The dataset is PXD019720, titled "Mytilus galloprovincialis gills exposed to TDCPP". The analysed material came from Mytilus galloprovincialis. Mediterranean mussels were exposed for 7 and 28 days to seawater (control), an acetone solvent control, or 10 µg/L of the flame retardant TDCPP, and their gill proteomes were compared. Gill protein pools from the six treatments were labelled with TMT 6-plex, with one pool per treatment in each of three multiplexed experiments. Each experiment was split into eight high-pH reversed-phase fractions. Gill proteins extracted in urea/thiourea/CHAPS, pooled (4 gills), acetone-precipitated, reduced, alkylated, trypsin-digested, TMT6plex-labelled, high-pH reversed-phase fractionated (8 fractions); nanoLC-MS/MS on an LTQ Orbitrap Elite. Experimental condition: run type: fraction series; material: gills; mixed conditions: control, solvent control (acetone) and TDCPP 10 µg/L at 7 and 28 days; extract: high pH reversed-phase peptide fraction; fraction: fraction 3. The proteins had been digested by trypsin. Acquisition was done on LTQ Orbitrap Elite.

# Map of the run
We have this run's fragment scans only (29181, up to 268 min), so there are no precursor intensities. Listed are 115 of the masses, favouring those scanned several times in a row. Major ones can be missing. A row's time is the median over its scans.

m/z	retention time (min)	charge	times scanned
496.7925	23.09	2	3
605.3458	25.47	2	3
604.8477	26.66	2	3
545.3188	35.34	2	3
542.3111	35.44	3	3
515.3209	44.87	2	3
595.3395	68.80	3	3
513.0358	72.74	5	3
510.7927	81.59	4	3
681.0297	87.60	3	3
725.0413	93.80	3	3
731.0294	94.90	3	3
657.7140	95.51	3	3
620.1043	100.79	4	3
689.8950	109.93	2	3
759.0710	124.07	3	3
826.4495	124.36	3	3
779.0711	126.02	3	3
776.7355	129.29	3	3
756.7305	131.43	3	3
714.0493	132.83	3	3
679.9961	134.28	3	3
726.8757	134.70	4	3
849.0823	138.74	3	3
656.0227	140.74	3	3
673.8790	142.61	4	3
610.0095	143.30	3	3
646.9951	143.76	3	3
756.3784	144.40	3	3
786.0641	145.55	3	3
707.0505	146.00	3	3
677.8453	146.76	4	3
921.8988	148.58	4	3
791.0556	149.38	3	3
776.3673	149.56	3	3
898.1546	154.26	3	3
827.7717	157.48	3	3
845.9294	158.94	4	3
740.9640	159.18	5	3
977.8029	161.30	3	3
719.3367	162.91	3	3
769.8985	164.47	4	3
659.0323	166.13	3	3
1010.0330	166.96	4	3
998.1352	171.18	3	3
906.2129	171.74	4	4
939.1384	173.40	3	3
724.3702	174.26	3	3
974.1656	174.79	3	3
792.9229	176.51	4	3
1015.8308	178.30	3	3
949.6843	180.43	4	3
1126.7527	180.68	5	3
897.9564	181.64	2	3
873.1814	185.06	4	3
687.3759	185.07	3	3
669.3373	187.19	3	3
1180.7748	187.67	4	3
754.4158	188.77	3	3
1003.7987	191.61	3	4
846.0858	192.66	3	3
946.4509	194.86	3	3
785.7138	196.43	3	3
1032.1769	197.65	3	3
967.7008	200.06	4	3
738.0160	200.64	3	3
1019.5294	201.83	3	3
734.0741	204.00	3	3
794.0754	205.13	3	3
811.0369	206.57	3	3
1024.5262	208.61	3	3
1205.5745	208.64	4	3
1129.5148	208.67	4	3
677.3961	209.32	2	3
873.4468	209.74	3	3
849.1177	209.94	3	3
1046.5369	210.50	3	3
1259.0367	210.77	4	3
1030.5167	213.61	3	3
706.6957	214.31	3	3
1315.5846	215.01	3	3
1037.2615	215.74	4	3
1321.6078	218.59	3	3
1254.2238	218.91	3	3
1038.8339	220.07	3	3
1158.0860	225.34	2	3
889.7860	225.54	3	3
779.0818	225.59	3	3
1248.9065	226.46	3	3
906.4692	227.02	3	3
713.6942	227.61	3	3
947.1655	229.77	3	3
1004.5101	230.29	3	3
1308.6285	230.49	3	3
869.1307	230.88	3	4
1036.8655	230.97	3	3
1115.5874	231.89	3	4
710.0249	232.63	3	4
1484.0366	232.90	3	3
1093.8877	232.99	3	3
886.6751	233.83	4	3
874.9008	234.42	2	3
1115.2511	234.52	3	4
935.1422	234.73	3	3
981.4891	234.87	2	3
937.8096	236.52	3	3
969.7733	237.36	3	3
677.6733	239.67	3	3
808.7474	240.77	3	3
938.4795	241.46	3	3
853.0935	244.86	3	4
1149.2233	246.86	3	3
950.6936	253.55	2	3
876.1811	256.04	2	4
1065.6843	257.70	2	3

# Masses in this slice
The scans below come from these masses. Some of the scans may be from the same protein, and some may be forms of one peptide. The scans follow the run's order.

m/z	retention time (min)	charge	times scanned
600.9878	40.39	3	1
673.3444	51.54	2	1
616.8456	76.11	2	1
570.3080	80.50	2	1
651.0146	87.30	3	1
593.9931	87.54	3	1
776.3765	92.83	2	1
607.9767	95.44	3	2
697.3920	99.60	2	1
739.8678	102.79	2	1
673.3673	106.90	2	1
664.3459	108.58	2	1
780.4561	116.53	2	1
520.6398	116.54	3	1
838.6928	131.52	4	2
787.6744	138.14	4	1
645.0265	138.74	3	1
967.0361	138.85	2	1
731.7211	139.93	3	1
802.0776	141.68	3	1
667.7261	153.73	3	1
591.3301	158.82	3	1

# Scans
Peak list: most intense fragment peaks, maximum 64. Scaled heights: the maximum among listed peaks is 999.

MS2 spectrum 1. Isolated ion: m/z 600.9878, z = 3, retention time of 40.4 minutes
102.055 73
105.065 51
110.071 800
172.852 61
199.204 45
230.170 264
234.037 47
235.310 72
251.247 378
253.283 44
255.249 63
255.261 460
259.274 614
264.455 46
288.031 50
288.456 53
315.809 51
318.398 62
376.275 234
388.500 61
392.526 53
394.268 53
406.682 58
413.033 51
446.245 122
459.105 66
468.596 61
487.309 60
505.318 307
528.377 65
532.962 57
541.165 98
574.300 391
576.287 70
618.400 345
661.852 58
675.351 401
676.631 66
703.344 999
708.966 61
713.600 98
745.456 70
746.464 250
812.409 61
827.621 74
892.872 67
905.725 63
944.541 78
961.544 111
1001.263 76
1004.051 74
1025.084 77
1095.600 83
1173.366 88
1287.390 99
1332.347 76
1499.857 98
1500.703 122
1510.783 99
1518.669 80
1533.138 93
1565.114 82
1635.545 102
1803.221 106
Assignment: (tmt)-SEQEHSQQIEK(tmt)
Reliability: 99%
Alternatives: -
Annotated peaks:
- 376.275: y1
- 505.318: y2
- 618.400: y3
- 746.464: y4
- 961.544: y6
- 446.245: b2
- 574.300: b3
- 703.344: b4
- 487.309: y2-H2O
- 675.351: a4
- 102.055: E immonium
- 110.071: H immonium
- 230.170: tag ion

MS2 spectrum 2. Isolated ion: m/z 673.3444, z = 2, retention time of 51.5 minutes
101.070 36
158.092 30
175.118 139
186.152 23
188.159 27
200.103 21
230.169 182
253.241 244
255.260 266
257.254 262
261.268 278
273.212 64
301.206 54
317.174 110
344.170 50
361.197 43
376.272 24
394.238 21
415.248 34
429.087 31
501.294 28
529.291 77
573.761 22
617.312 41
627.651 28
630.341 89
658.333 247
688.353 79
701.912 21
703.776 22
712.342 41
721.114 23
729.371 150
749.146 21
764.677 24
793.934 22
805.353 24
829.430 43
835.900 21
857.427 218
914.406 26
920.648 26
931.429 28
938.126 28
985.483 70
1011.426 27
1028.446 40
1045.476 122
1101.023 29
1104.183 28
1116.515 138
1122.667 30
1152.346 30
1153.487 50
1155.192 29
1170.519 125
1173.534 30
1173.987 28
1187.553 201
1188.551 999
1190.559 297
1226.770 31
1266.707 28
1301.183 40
Assignment: (tmt)-ANNEAQQWR
Reliability: 99%
Alternatives: -
Annotated peaks:
- 175.118: y1
- 361.197: y2
- 617.312: y4
- 688.353: y5
- 931.429: y7
- 1045.476: y8
- 301.206: b1
- 415.248: b2
- 529.291: b3
- 658.333: b4
- 729.371: b5
- 857.427: b6
- 985.483: b7
- 158.092: y1-NH3
- 344.170: y2-NH3
- 914.406: y7-NH3
- 1028.446: y8-NH3
- 712.342: b5-NH3
- 273.212: a1
- 501.294: a3
- 630.341: a4
- 829.430: a6
- 101.070: Q immonium
- 230.169: tag ion

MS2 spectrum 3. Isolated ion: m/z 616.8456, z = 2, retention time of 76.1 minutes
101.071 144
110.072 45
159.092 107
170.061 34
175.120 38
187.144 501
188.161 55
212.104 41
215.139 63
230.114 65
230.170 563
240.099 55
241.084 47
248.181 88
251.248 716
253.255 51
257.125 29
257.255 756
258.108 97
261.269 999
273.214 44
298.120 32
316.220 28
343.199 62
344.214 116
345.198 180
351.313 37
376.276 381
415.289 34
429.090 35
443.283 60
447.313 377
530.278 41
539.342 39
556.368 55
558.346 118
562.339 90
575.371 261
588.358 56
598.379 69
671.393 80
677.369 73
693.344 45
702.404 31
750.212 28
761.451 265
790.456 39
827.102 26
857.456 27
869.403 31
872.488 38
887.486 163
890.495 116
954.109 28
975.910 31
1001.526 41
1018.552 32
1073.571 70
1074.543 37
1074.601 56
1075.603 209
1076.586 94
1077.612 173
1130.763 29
Assignment: TIQEWQAK(tmt)
Reliability: 99%
Alternatives: -
Annotated peaks:
- 376.276: y1
- 447.313: y2
- 575.371: y3
- 761.451: y4
- 890.495: y5
- 1018.552: y6
- 215.139: b2
- 343.199: b3
- 558.346: y3-NH3
- 872.488: y5-H2O
- 1001.526: y6-NH3
- 187.144: a2
- 101.071: Q immonium
- 159.092: W immonium
- 230.170: tag ion

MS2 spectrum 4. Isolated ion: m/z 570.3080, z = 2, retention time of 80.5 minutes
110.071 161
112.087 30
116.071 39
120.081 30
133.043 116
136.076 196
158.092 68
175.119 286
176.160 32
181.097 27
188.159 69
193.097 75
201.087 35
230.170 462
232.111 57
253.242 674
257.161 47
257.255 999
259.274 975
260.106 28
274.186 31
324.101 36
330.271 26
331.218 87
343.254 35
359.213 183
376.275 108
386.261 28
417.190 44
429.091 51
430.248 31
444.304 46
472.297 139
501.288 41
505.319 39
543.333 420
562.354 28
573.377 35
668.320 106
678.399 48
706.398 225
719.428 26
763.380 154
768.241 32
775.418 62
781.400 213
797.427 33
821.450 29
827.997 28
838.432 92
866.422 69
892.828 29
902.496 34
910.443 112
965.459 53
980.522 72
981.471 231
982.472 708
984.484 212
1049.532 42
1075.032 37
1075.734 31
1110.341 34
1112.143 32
Assignment: (tmt)-EIAYC(cam)VR
Reliability: 98%
Alternatives: -
Annotated peaks:
- 175.119: y1
- 274.186: y2
- 668.320: y5
- 781.400: y6
- 359.213: b1
- 472.297: b2
- 543.333: b3
- 706.398: b4
- 866.422: b5
- 158.092: y1-NH3
- 257.161: y2-NH3
- 417.190: y3-NH3
- 331.218: a1
- 444.304: a2
- 678.399: a4
- 838.432: a5
- 112.087: R-NH3 immonium
- 133.043: C(cam) immonium
- 136.076: Y immonium
- 230.170: tag ion

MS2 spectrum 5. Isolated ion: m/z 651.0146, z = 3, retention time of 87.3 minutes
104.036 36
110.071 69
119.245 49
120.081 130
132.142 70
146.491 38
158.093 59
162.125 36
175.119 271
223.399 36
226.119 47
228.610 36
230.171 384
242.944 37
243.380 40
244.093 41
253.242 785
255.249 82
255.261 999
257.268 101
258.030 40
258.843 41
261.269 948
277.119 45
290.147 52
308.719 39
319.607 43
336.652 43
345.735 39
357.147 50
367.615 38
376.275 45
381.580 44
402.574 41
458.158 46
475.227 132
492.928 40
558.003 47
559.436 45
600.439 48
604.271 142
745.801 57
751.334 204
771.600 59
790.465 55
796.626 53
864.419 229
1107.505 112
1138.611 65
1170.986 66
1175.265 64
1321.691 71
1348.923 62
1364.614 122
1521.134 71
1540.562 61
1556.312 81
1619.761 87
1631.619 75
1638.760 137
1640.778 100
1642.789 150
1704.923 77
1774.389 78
Assignment: (tmt)-K(tmt)GAENELFEANDR
Reliability: 99%
Alternatives: -
Annotated peaks:
- 175.119: y1
- 290.147: y2
- 475.227: y4
- 604.271: y5
- 751.334: y6
- 864.419: y7
- 1107.505: y9
- 1364.614: y12
- 158.093: y1-NH3
- 559.436: a1
- 120.081: F immonium
- 230.171: tag ion

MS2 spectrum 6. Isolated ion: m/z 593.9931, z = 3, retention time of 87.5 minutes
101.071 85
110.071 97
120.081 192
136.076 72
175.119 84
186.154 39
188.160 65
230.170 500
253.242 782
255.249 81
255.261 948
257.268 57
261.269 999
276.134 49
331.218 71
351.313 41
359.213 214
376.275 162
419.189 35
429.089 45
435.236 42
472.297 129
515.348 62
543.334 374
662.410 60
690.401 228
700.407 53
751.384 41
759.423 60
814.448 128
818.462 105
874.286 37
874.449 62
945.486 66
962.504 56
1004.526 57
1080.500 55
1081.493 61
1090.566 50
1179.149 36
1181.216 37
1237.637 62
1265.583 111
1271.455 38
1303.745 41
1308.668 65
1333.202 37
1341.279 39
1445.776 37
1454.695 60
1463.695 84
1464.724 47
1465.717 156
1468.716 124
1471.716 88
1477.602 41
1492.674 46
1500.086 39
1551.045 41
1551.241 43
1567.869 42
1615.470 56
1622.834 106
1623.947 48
Assignment: (tmt)-EIAFQADEDRK(tmt)
Reliability: 99%
Alternatives: -
Annotated peaks:
- 376.275: y1
- 962.504: y6
- 1090.566: y7
- 1237.637: y8
- 1308.668: y9
- 359.213: b1
- 472.297: b2
- 543.334: b3
- 690.401: b4
- 818.462: b5
- 1004.526: b7
- 759.423: y4-NH3
- 874.449: y5-NH3
- 945.486: y6-NH3
- 331.218: a1
- 662.410: a4
- 101.071: Q immonium
- 120.081: F immonium
- 230.170: tag ion

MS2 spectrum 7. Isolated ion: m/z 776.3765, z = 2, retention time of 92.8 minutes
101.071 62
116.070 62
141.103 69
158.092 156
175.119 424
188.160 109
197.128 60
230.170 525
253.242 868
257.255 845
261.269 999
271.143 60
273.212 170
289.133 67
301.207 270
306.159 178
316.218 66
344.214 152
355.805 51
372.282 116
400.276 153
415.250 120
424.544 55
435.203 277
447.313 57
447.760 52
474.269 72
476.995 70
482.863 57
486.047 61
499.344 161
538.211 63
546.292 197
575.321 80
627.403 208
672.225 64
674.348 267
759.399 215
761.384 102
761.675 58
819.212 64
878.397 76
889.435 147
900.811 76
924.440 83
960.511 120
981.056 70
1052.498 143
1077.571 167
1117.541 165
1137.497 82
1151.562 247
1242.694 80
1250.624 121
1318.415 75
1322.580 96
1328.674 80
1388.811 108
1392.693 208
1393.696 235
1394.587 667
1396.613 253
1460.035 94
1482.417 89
Assignment: (tmt)-NAMQSQLDEMR
Reliability: 99%
Alternatives: -
Annotated peaks:
- 175.119: y1
- 306.159: y2
- 435.203: y3
- 878.397: y7
- 1137.497: y9
- 344.214: b1
- 415.250: b2
- 546.292: b3
- 674.348: b4
- 761.384: b5
- 889.435: b6
- 1117.541: b8
- 158.092: y1-NH3
- 289.133: y2-NH3
- 316.218: a1
- 101.071: Q immonium
- 230.170: tag ion

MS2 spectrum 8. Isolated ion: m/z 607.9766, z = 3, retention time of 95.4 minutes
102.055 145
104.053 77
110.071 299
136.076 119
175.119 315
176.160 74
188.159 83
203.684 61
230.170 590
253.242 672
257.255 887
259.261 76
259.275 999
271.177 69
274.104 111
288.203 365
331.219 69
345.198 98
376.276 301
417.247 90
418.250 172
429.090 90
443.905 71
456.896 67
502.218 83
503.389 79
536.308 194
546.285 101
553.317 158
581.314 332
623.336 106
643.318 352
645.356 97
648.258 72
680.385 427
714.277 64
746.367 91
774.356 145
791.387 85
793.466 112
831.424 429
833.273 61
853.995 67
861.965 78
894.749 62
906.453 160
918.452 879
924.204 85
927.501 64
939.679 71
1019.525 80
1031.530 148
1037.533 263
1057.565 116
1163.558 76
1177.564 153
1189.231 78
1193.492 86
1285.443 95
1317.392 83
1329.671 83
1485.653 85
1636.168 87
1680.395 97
Assignment: (tmt)-RC(cam)NMLSGEVEELR
Reliability: 99%
Alternatives: -
Annotated peaks:
- 175.119: y1
- 288.203: y2
- 417.247: y3
- 546.285: y4
- 645.356: y5
- 831.424: y7
- 918.452: y8
- 1031.530: y9
- 791.387: b4
- 1177.564: b8
- 271.177: y2-NH3
- 643.318: b3-NH3
- 774.356: b4-NH3
- 274.104: int. SGE
- 102.055: E immonium
- 104.053: M immonium
- 230.170: tag ion

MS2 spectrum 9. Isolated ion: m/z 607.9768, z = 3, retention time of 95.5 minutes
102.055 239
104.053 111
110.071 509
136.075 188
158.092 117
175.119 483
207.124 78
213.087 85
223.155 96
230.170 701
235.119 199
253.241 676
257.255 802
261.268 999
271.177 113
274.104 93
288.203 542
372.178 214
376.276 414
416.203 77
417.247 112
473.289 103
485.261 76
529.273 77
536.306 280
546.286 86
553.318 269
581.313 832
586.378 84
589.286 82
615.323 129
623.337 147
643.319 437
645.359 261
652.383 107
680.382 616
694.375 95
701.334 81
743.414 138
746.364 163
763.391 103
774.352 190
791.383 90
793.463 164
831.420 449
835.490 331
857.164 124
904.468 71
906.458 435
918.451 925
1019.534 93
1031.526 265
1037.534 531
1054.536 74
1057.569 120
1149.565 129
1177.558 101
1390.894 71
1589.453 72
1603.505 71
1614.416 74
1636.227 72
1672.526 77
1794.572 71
The same precursor as scan 8 and at about the same time. Recurring here: scan 8's y1, y2, y3, y4, y5, y7, y8 and y9.
Assignment: (tmt)-RC(cam)NMLSGEVEELR
Reliability: 99%
Alternatives: -
Annotated peaks:
- 175.119: y1
- 288.203: y2
- 417.247: y3
- 546.286: y4
- 645.359: y5
- 831.420: y7
- 918.451: y8
- 1031.526: y9
- 791.383: b4
- 904.468: b5
- 1177.558: b8
- 589.286: b8++
- 158.092: y1-NH3
- 271.177: y2-NH3
- 529.273: b2-NH3
- 643.319: b3-NH3
- 774.352: b4-NH3
- 763.391: a4
- 1149.565: a8
- 274.104: int. SGE
- 372.178: int. EEL
- 102.055: E immonium
- 104.053: M immonium
- 230.170: tag ion

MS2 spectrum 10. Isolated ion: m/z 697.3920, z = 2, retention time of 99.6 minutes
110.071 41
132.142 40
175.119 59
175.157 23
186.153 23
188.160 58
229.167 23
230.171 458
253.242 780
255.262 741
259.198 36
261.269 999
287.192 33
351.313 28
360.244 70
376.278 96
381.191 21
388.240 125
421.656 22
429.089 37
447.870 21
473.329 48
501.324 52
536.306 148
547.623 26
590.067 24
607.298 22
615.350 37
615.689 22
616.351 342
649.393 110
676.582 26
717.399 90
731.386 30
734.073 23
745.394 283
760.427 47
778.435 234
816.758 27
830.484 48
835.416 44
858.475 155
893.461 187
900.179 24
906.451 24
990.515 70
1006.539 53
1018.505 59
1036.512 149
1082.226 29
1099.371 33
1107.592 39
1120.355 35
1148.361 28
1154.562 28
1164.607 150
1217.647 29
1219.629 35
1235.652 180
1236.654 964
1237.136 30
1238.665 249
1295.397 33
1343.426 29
Assignment: (tmt)-GTIDELC(cam)K(tmt)
Reliability: 99%
Alternatives: -
Annotated peaks:
- 376.278: y1
- 536.306: y2
- 649.393: y3
- 778.435: y4
- 893.461: y5
- 1006.539: y6
- 1107.592: y7
- 287.192: b1
- 388.240: b2
- 501.324: b3
- 616.351: b4
- 745.394: b5
- 858.475: b6
- 1018.505: b7
- 760.427: y4-H2O
- 259.198: a1
- 360.244: a2
- 473.329: a3
- 717.399: a5
- 830.484: a6
- 990.515: a7
- 230.171: tag ion

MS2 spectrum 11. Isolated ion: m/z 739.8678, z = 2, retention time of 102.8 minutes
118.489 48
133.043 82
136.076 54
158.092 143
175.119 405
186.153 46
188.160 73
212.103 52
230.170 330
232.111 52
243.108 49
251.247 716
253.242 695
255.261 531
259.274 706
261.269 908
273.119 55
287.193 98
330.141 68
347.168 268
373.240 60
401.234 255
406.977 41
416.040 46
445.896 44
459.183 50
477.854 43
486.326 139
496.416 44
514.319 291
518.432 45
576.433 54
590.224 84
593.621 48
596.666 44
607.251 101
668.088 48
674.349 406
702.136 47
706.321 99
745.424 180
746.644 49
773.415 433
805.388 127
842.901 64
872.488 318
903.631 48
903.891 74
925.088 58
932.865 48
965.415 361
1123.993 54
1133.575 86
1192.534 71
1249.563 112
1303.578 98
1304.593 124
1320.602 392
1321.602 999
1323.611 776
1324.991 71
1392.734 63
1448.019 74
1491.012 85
Assignment: (tmt)-GNIC(cam)VVMEGDR
Reliability: 40%
Alternatives: (tmt)-GNIC(cam)VMVEGDR, probability 35%; anything else, probability 25%
Annotated peaks, taking the likeliest candidate:
- 175.119: y1
- 347.168: y3
- 607.251: y5
- 706.321: y6
- 805.388: y7
- 965.415: y8
- 1192.534: y10
- 287.193: b1
- 401.234: b2
- 514.319: b3
- 674.349: b4
- 773.415: b5
- 872.488: b6
- 158.092: y1-NH3
- 273.119: y2-NH3
- 330.141: y3-NH3
- 459.183: y4-NH3
- 590.224: y5-NH3
- 373.240: a2
- 486.326: a3
- 745.424: a5
- 133.043: C(cam) immonium
- 230.170: tag ion

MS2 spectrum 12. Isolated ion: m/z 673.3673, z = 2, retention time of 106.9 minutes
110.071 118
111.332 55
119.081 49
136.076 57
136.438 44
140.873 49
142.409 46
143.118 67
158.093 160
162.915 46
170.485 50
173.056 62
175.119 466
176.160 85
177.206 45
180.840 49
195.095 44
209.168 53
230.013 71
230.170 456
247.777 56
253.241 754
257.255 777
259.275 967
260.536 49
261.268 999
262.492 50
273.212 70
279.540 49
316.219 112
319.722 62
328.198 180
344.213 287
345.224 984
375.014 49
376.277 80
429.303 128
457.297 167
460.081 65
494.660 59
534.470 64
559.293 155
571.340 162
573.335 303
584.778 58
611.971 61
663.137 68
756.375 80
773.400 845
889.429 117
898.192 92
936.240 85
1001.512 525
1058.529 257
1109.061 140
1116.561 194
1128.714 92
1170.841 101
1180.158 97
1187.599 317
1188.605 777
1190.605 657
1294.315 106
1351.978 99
Assignment: (tmt)-NLNSDLDGLR
Reliability: 99%
Alternatives: -
Annotated peaks:
- 175.119: y1
- 345.224: y3
- 573.335: y5
- 344.213: b1
- 457.297: b2
- 571.340: b3
- 773.400: b5
- 1001.512: b7
- 1058.529: b8
- 158.093: y1-NH3
- 328.198: y3-NH3
- 756.375: b5-NH3
- 316.219: a1
- 429.303: a2
- 230.170: tag ion

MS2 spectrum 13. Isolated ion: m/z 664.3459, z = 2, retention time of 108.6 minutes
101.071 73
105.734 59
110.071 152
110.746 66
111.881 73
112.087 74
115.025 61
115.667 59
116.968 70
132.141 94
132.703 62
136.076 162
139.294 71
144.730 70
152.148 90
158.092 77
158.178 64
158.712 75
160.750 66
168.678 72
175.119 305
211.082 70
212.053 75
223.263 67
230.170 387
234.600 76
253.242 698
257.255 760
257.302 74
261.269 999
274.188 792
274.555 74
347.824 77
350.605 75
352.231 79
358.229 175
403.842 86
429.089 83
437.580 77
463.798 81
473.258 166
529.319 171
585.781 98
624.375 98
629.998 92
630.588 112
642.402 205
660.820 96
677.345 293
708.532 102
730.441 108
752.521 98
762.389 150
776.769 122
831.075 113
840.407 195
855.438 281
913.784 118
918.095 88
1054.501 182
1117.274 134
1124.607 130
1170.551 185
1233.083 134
Assignment: (tmt)-QDFGYVDVR
Reliability: 85%
Alternatives: anything else, probability 15%
Annotated peaks:
- 175.119: y1
- 274.188: y2
- 855.438: y7
- 358.229: b1
- 473.258: b2
- 677.345: b4
- 840.407: b5
- 1054.501: b7
- 158.092: y1-NH3
- 101.071: Q immonium
- 112.087: R-NH3 immonium
- 136.076: Y immonium
- 230.170: tag ion

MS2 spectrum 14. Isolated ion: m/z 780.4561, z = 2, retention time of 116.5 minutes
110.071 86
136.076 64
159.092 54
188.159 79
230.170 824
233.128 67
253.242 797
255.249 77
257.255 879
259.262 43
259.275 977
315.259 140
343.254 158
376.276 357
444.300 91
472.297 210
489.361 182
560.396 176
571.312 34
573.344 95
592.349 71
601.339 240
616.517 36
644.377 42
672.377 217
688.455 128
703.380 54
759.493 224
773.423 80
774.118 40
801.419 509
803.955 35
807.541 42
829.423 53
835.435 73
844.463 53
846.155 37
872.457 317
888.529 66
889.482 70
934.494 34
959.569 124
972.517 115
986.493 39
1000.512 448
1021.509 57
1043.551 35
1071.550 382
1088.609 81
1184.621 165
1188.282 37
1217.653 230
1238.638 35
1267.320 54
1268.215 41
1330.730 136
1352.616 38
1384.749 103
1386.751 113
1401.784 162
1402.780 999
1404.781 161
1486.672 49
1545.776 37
Assignment: (tmt)-LEEAEAQALK(tmt)
Reliability: 99%
Alternatives: -
Annotated peaks:
- 376.276: y1
- 489.361: y2
- 560.396: y3
- 688.455: y4
- 759.493: y5
- 888.529: y6
- 959.569: y7
- 1088.609: y8
- 1217.653: y9
- 343.254: b1
- 472.297: b2
- 601.339: b3
- 672.377: b4
- 801.419: b5
- 872.457: b6
- 1000.512: b7
- 1071.550: b8
- 1184.621: b9
- 315.259: a1
- 444.300: a2
- 573.344: a3
- 644.377: a4
- 773.423: a5
- 844.463: a6
- 972.517: a7
- 1043.551: a8
- 230.170: tag ion

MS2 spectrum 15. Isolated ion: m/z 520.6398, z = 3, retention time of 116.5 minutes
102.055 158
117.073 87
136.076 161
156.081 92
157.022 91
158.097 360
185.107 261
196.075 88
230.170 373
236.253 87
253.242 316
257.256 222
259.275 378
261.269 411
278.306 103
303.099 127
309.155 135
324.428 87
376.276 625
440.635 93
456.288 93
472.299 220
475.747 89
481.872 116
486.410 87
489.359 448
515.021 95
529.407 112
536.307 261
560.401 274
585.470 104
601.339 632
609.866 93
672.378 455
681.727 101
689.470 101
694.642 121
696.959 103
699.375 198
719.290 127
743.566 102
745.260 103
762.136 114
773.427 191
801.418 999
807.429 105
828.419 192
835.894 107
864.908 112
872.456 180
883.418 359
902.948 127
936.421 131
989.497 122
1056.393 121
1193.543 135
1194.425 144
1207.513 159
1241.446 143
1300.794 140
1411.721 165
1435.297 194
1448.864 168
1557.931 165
Same neutral mass as scan 14, in a different charge state and at about the same time. Recurring here: scan 14's b2, b3, b4, b5, b6, y1, y2 and y3.
Assignment: (tmt)-LEEAEAQALK(tmt)
Reliability: 99%
Alternatives: -
Annotated peaks:
- 376.276: y1
- 489.359: y2
- 560.401: y3
- 472.299: b2
- 601.339: b3
- 672.378: b4
- 801.418: b5
- 872.456: b6
- 773.427: a5
- 102.055: E immonium
- 230.170: tag ion

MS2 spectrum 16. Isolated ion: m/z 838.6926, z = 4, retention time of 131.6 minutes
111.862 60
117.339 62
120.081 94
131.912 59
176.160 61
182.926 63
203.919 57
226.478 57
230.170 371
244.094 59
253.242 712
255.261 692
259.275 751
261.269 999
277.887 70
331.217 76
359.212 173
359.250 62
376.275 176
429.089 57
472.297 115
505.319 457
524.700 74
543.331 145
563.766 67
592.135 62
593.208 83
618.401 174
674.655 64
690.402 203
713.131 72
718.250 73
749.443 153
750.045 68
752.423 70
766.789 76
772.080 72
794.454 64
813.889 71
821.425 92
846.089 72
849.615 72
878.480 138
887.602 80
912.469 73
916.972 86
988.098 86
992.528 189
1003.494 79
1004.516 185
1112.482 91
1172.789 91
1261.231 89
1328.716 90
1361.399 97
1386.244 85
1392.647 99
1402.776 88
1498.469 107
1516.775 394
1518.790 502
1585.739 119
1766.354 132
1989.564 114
Relative to scan 6, the neutral mass is about 1571.78 Da heavier. The peaks in common include scan 6's b1, b2, b3, b4, b7 and y1.
Assignment: (tmt)-EIAFQADEDRK(tmt)NQENLNEMIEK(tmt)
Reliability: 99%
Alternatives: -
Annotated peaks:
- 376.275: y1
- 505.319: y2
- 618.401: y3
- 749.443: y4
- 878.480: y5
- 992.528: y6
- 359.212: b1
- 472.297: b2
- 543.331: b3
- 690.402: b4
- 1004.516: b7
- 359.250: y1-NH3
- 331.217: a1
- 120.081: F immonium
- 230.170: tag ion

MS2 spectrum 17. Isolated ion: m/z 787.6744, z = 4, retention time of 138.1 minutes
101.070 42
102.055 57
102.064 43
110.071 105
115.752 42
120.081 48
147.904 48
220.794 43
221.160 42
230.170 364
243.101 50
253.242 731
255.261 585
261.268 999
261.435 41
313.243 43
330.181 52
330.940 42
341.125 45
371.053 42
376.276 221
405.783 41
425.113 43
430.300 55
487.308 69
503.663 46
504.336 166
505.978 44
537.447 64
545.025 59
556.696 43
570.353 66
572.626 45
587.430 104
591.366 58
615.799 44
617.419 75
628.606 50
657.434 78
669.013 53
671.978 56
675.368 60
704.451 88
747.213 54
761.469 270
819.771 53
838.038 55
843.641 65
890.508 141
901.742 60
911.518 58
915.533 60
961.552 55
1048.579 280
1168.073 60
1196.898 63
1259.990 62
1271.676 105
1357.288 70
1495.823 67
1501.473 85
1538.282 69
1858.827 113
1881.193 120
Assignment: (tmt)-K(tmt)VQQELEDAEERADSAEGSLQK(tmt)
Reliability: 90%
Alternatives: -
Annotated peaks:
- 376.276: y1
- 504.336: y2
- 617.419: y3
- 704.451: y4
- 761.469: y5
- 890.508: y6
- 961.552: y7
- 1048.579: y8
- 587.430: b1
- 487.308: y2-NH3
- 101.070: Q immonium
- 102.055: E immonium
- 230.170: tag ion

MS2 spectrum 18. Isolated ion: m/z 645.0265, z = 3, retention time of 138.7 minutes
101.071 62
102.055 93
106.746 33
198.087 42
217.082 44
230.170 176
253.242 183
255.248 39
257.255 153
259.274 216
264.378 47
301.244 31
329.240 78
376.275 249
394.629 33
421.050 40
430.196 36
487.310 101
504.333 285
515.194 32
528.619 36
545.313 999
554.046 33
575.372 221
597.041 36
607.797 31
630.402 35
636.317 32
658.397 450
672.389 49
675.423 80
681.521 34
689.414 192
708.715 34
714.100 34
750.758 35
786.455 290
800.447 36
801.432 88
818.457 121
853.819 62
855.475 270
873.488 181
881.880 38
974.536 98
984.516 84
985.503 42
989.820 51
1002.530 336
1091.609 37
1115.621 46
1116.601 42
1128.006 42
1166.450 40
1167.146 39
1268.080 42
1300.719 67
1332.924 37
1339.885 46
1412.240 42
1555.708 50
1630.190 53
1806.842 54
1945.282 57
Assignment: (tmt)-VTDLQSELENAQK(tmt)
Reliability: 99%
Alternatives: -
Annotated peaks:
- 376.275: y1
- 504.333: y2
- 575.372: y3
- 689.414: y4
- 818.457: y5
- 329.240: b1
- 545.313: b3
- 658.397: b4
- 786.455: b5
- 873.488: b6
- 1002.530: b7
- 1115.621: b8
- 487.310: y2-NH3
- 672.389: y4-NH3
- 800.447: y5-H2O
- 801.432: y5-NH3
- 855.475: b6-H2O
- 984.516: b7-H2O
- 985.503: b7-NH3
- 301.244: a1
- 630.402: a4
- 974.536: a7
- 217.082: int. TD
- 101.071: Q immonium
- 102.055: E immonium
- 230.170: tag ion

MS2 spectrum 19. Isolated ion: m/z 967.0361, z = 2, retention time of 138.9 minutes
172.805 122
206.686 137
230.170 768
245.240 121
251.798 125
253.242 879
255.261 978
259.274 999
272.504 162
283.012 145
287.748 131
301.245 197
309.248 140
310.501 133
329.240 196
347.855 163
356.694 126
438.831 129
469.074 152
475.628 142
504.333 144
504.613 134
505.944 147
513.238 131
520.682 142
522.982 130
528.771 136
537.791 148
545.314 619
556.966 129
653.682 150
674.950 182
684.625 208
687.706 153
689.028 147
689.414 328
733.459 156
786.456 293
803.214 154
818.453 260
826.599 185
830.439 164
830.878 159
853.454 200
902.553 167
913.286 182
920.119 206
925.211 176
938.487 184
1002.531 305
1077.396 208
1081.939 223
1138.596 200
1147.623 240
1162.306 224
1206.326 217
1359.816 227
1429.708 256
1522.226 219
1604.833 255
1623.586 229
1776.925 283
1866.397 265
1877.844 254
The same neutral mass as scan 18, at another charge and at about the same time. Recurring here: scan 18's b1, b3, b5, b7, y2, y4 and y5.
Assignment: (tmt)-VTDLQSELENAQK(tmt)
Reliability: 99%
Alternatives: -
Annotated peaks:
- 504.333: y2
- 689.414: y4
- 818.453: y5
- 1147.623: y8
- 1604.833: y12
- 329.240: b1
- 545.314: b3
- 786.456: b5
- 1002.531: b7
- 301.245: a1
- 230.170: tag ion

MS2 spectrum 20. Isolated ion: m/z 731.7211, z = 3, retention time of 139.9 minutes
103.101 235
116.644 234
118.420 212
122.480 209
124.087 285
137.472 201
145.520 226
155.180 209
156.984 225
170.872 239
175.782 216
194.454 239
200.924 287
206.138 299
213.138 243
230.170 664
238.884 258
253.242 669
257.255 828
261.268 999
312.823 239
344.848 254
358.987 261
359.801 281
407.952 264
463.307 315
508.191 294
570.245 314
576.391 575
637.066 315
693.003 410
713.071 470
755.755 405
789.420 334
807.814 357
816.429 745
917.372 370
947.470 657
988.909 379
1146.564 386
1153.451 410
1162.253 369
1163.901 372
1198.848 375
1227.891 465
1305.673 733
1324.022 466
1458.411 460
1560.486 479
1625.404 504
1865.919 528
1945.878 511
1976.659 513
Assignment: (tmt)-TLQDEMAQQDDIISK(tmt)
Reliability: 90%
Alternatives: -
Annotated peaks:
- 463.307: y2
- 576.391: y3
- 816.429: b5
- 947.470: b6
- 1146.564: b8
- 230.170: tag ion

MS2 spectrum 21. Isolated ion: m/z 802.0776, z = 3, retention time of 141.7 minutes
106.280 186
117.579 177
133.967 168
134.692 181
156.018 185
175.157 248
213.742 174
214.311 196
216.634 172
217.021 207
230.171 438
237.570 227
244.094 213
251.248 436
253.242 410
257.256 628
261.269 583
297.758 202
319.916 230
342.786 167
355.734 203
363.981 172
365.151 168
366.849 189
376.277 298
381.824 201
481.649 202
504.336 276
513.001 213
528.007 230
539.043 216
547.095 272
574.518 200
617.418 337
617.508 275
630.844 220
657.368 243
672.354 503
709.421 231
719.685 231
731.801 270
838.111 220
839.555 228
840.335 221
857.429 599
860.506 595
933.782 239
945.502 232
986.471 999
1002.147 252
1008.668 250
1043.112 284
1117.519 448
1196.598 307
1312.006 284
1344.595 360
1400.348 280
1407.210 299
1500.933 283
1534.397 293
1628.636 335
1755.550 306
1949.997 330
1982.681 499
Assignment: (tmt)-QQDAANEMADQIDQLQK(tmt)
Reliability: 99%
Alternatives: -
Annotated peaks:
- 376.277: y1
- 504.336: y2
- 617.418: y3
- 860.506: y5
- 672.354: b4
- 857.429: b6
- 986.471: b7
- 1117.519: b8
- 230.171: tag ion

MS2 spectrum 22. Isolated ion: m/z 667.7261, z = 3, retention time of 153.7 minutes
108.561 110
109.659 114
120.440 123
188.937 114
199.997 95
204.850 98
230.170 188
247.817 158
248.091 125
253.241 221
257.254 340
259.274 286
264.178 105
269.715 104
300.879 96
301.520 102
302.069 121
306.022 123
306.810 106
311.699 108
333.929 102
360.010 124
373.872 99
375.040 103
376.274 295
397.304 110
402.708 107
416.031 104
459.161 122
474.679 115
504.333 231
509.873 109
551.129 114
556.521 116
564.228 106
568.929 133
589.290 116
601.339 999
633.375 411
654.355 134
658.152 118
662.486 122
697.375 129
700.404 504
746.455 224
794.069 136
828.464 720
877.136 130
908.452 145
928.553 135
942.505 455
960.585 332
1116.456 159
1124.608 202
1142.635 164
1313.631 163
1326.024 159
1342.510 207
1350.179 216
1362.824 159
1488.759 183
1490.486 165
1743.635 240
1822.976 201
Assignment: (tmt)-ELEVQNVTLLEQK(tmt)
Reliability: 99%
Alternatives: -
Annotated peaks:
- 376.274: y1
- 504.333: y2
- 633.375: y3
- 746.455: y4
- 960.585: y6
- 601.339: b3
- 700.404: b4
- 828.464: b5
- 942.505: b6
- 1124.608: b8-H2O
- 230.170: tag ion

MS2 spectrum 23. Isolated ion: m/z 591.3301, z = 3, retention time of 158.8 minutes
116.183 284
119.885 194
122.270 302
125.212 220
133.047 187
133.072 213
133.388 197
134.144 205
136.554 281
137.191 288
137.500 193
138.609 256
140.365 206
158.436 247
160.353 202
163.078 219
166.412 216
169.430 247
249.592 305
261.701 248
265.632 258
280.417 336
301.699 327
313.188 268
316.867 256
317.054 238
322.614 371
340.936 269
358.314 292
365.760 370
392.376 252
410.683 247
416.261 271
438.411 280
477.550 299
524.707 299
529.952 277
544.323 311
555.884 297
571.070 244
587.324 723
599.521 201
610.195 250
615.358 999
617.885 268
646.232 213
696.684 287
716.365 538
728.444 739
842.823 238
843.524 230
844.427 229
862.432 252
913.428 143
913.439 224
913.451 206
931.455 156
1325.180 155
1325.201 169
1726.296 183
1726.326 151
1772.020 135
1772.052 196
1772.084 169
Assignment: (tmt)-LEDEQSLIAQLQR
Reliability: 99%
Alternatives: -
Annotated peaks:
- 416.261: y3
- 544.323: y4
- 615.358: y5
- 728.444: y6
- 587.324: b3
- 716.365: b4
- 844.427: b5
- 931.455: b6
- 913.451: b6-H2O
- 313.188: int. IAQ

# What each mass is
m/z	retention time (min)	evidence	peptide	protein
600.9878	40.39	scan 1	(tmt)-SEQEHSQQIEK(tmt)	MHC
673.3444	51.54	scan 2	(tmt)-ANNEAQQWR	MHC
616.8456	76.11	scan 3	TIQEWQAK(tmt)	MHC
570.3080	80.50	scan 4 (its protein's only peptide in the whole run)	(tmt)-EIAYC(cam)VR	Uroporphyrinogen decarboxylase (A0A8B6GKB3) (rests on one peptide)
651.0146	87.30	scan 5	(tmt)-K(tmt)GAENELFEANDR	MHC
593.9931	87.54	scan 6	(tmt)-EIAFQADEDRK(tmt)	MHC
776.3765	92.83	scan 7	(tmt)-NAMQSQLDEMR	MHC
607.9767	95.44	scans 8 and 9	(tmt)-RC(cam)NMLSGEVEELR	MHC
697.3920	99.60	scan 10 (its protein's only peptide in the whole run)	(tmt)-GTIDELC(cam)K(tmt)	EF-hand domain-containing protein (A0A8B6FT81) (rests on one peptide)
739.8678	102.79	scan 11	(tmt)-GNIC(cam)VVMEGDR (only a guess)	-
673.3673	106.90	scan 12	(tmt)-NLNSDLDGLR	MHC
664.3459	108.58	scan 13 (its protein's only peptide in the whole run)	(tmt)-QDFGYVDVR	Retinoid-inducible serine carboxypeptidase (A0A8B6FDV4) (rests on one peptide)
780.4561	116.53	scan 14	(tmt)-LEEAEAQALK(tmt)	MHC
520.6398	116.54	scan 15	(tmt)-LEEAEAQALK(tmt)	MHC
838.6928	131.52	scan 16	(tmt)-EIAFQADEDRK(tmt)NQENLNEMIEK(tmt)	MHC
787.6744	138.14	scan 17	(tmt)-K(tmt)VQQELEDAEERADSAEGSLQK(tmt)	MHC
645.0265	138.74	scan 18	(tmt)-VTDLQSELENAQK(tmt)	MHC
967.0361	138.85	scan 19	(tmt)-VTDLQSELENAQK(tmt)	MHC
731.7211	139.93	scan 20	(tmt)-TLQDEMAQQDDIISK(tmt)	MHC
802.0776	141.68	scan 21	(tmt)-QQDAANEMADQIDQLQK(tmt)	MHC
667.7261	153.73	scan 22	(tmt)-ELEVQNVTLLEQK(tmt)	MHC
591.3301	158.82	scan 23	(tmt)-LEDEQSLIAQLQR	a variant or close relative of MHC

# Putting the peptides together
- Scans 1, 2, 3, 5, 6, 7, 8, 9, 12, 14, 15, 16, 17, 18, 19, 20, 21, 22 and 23: 16 peptides of Myosin heavy chain (MHC, Q9U0S7) or of its close relatives.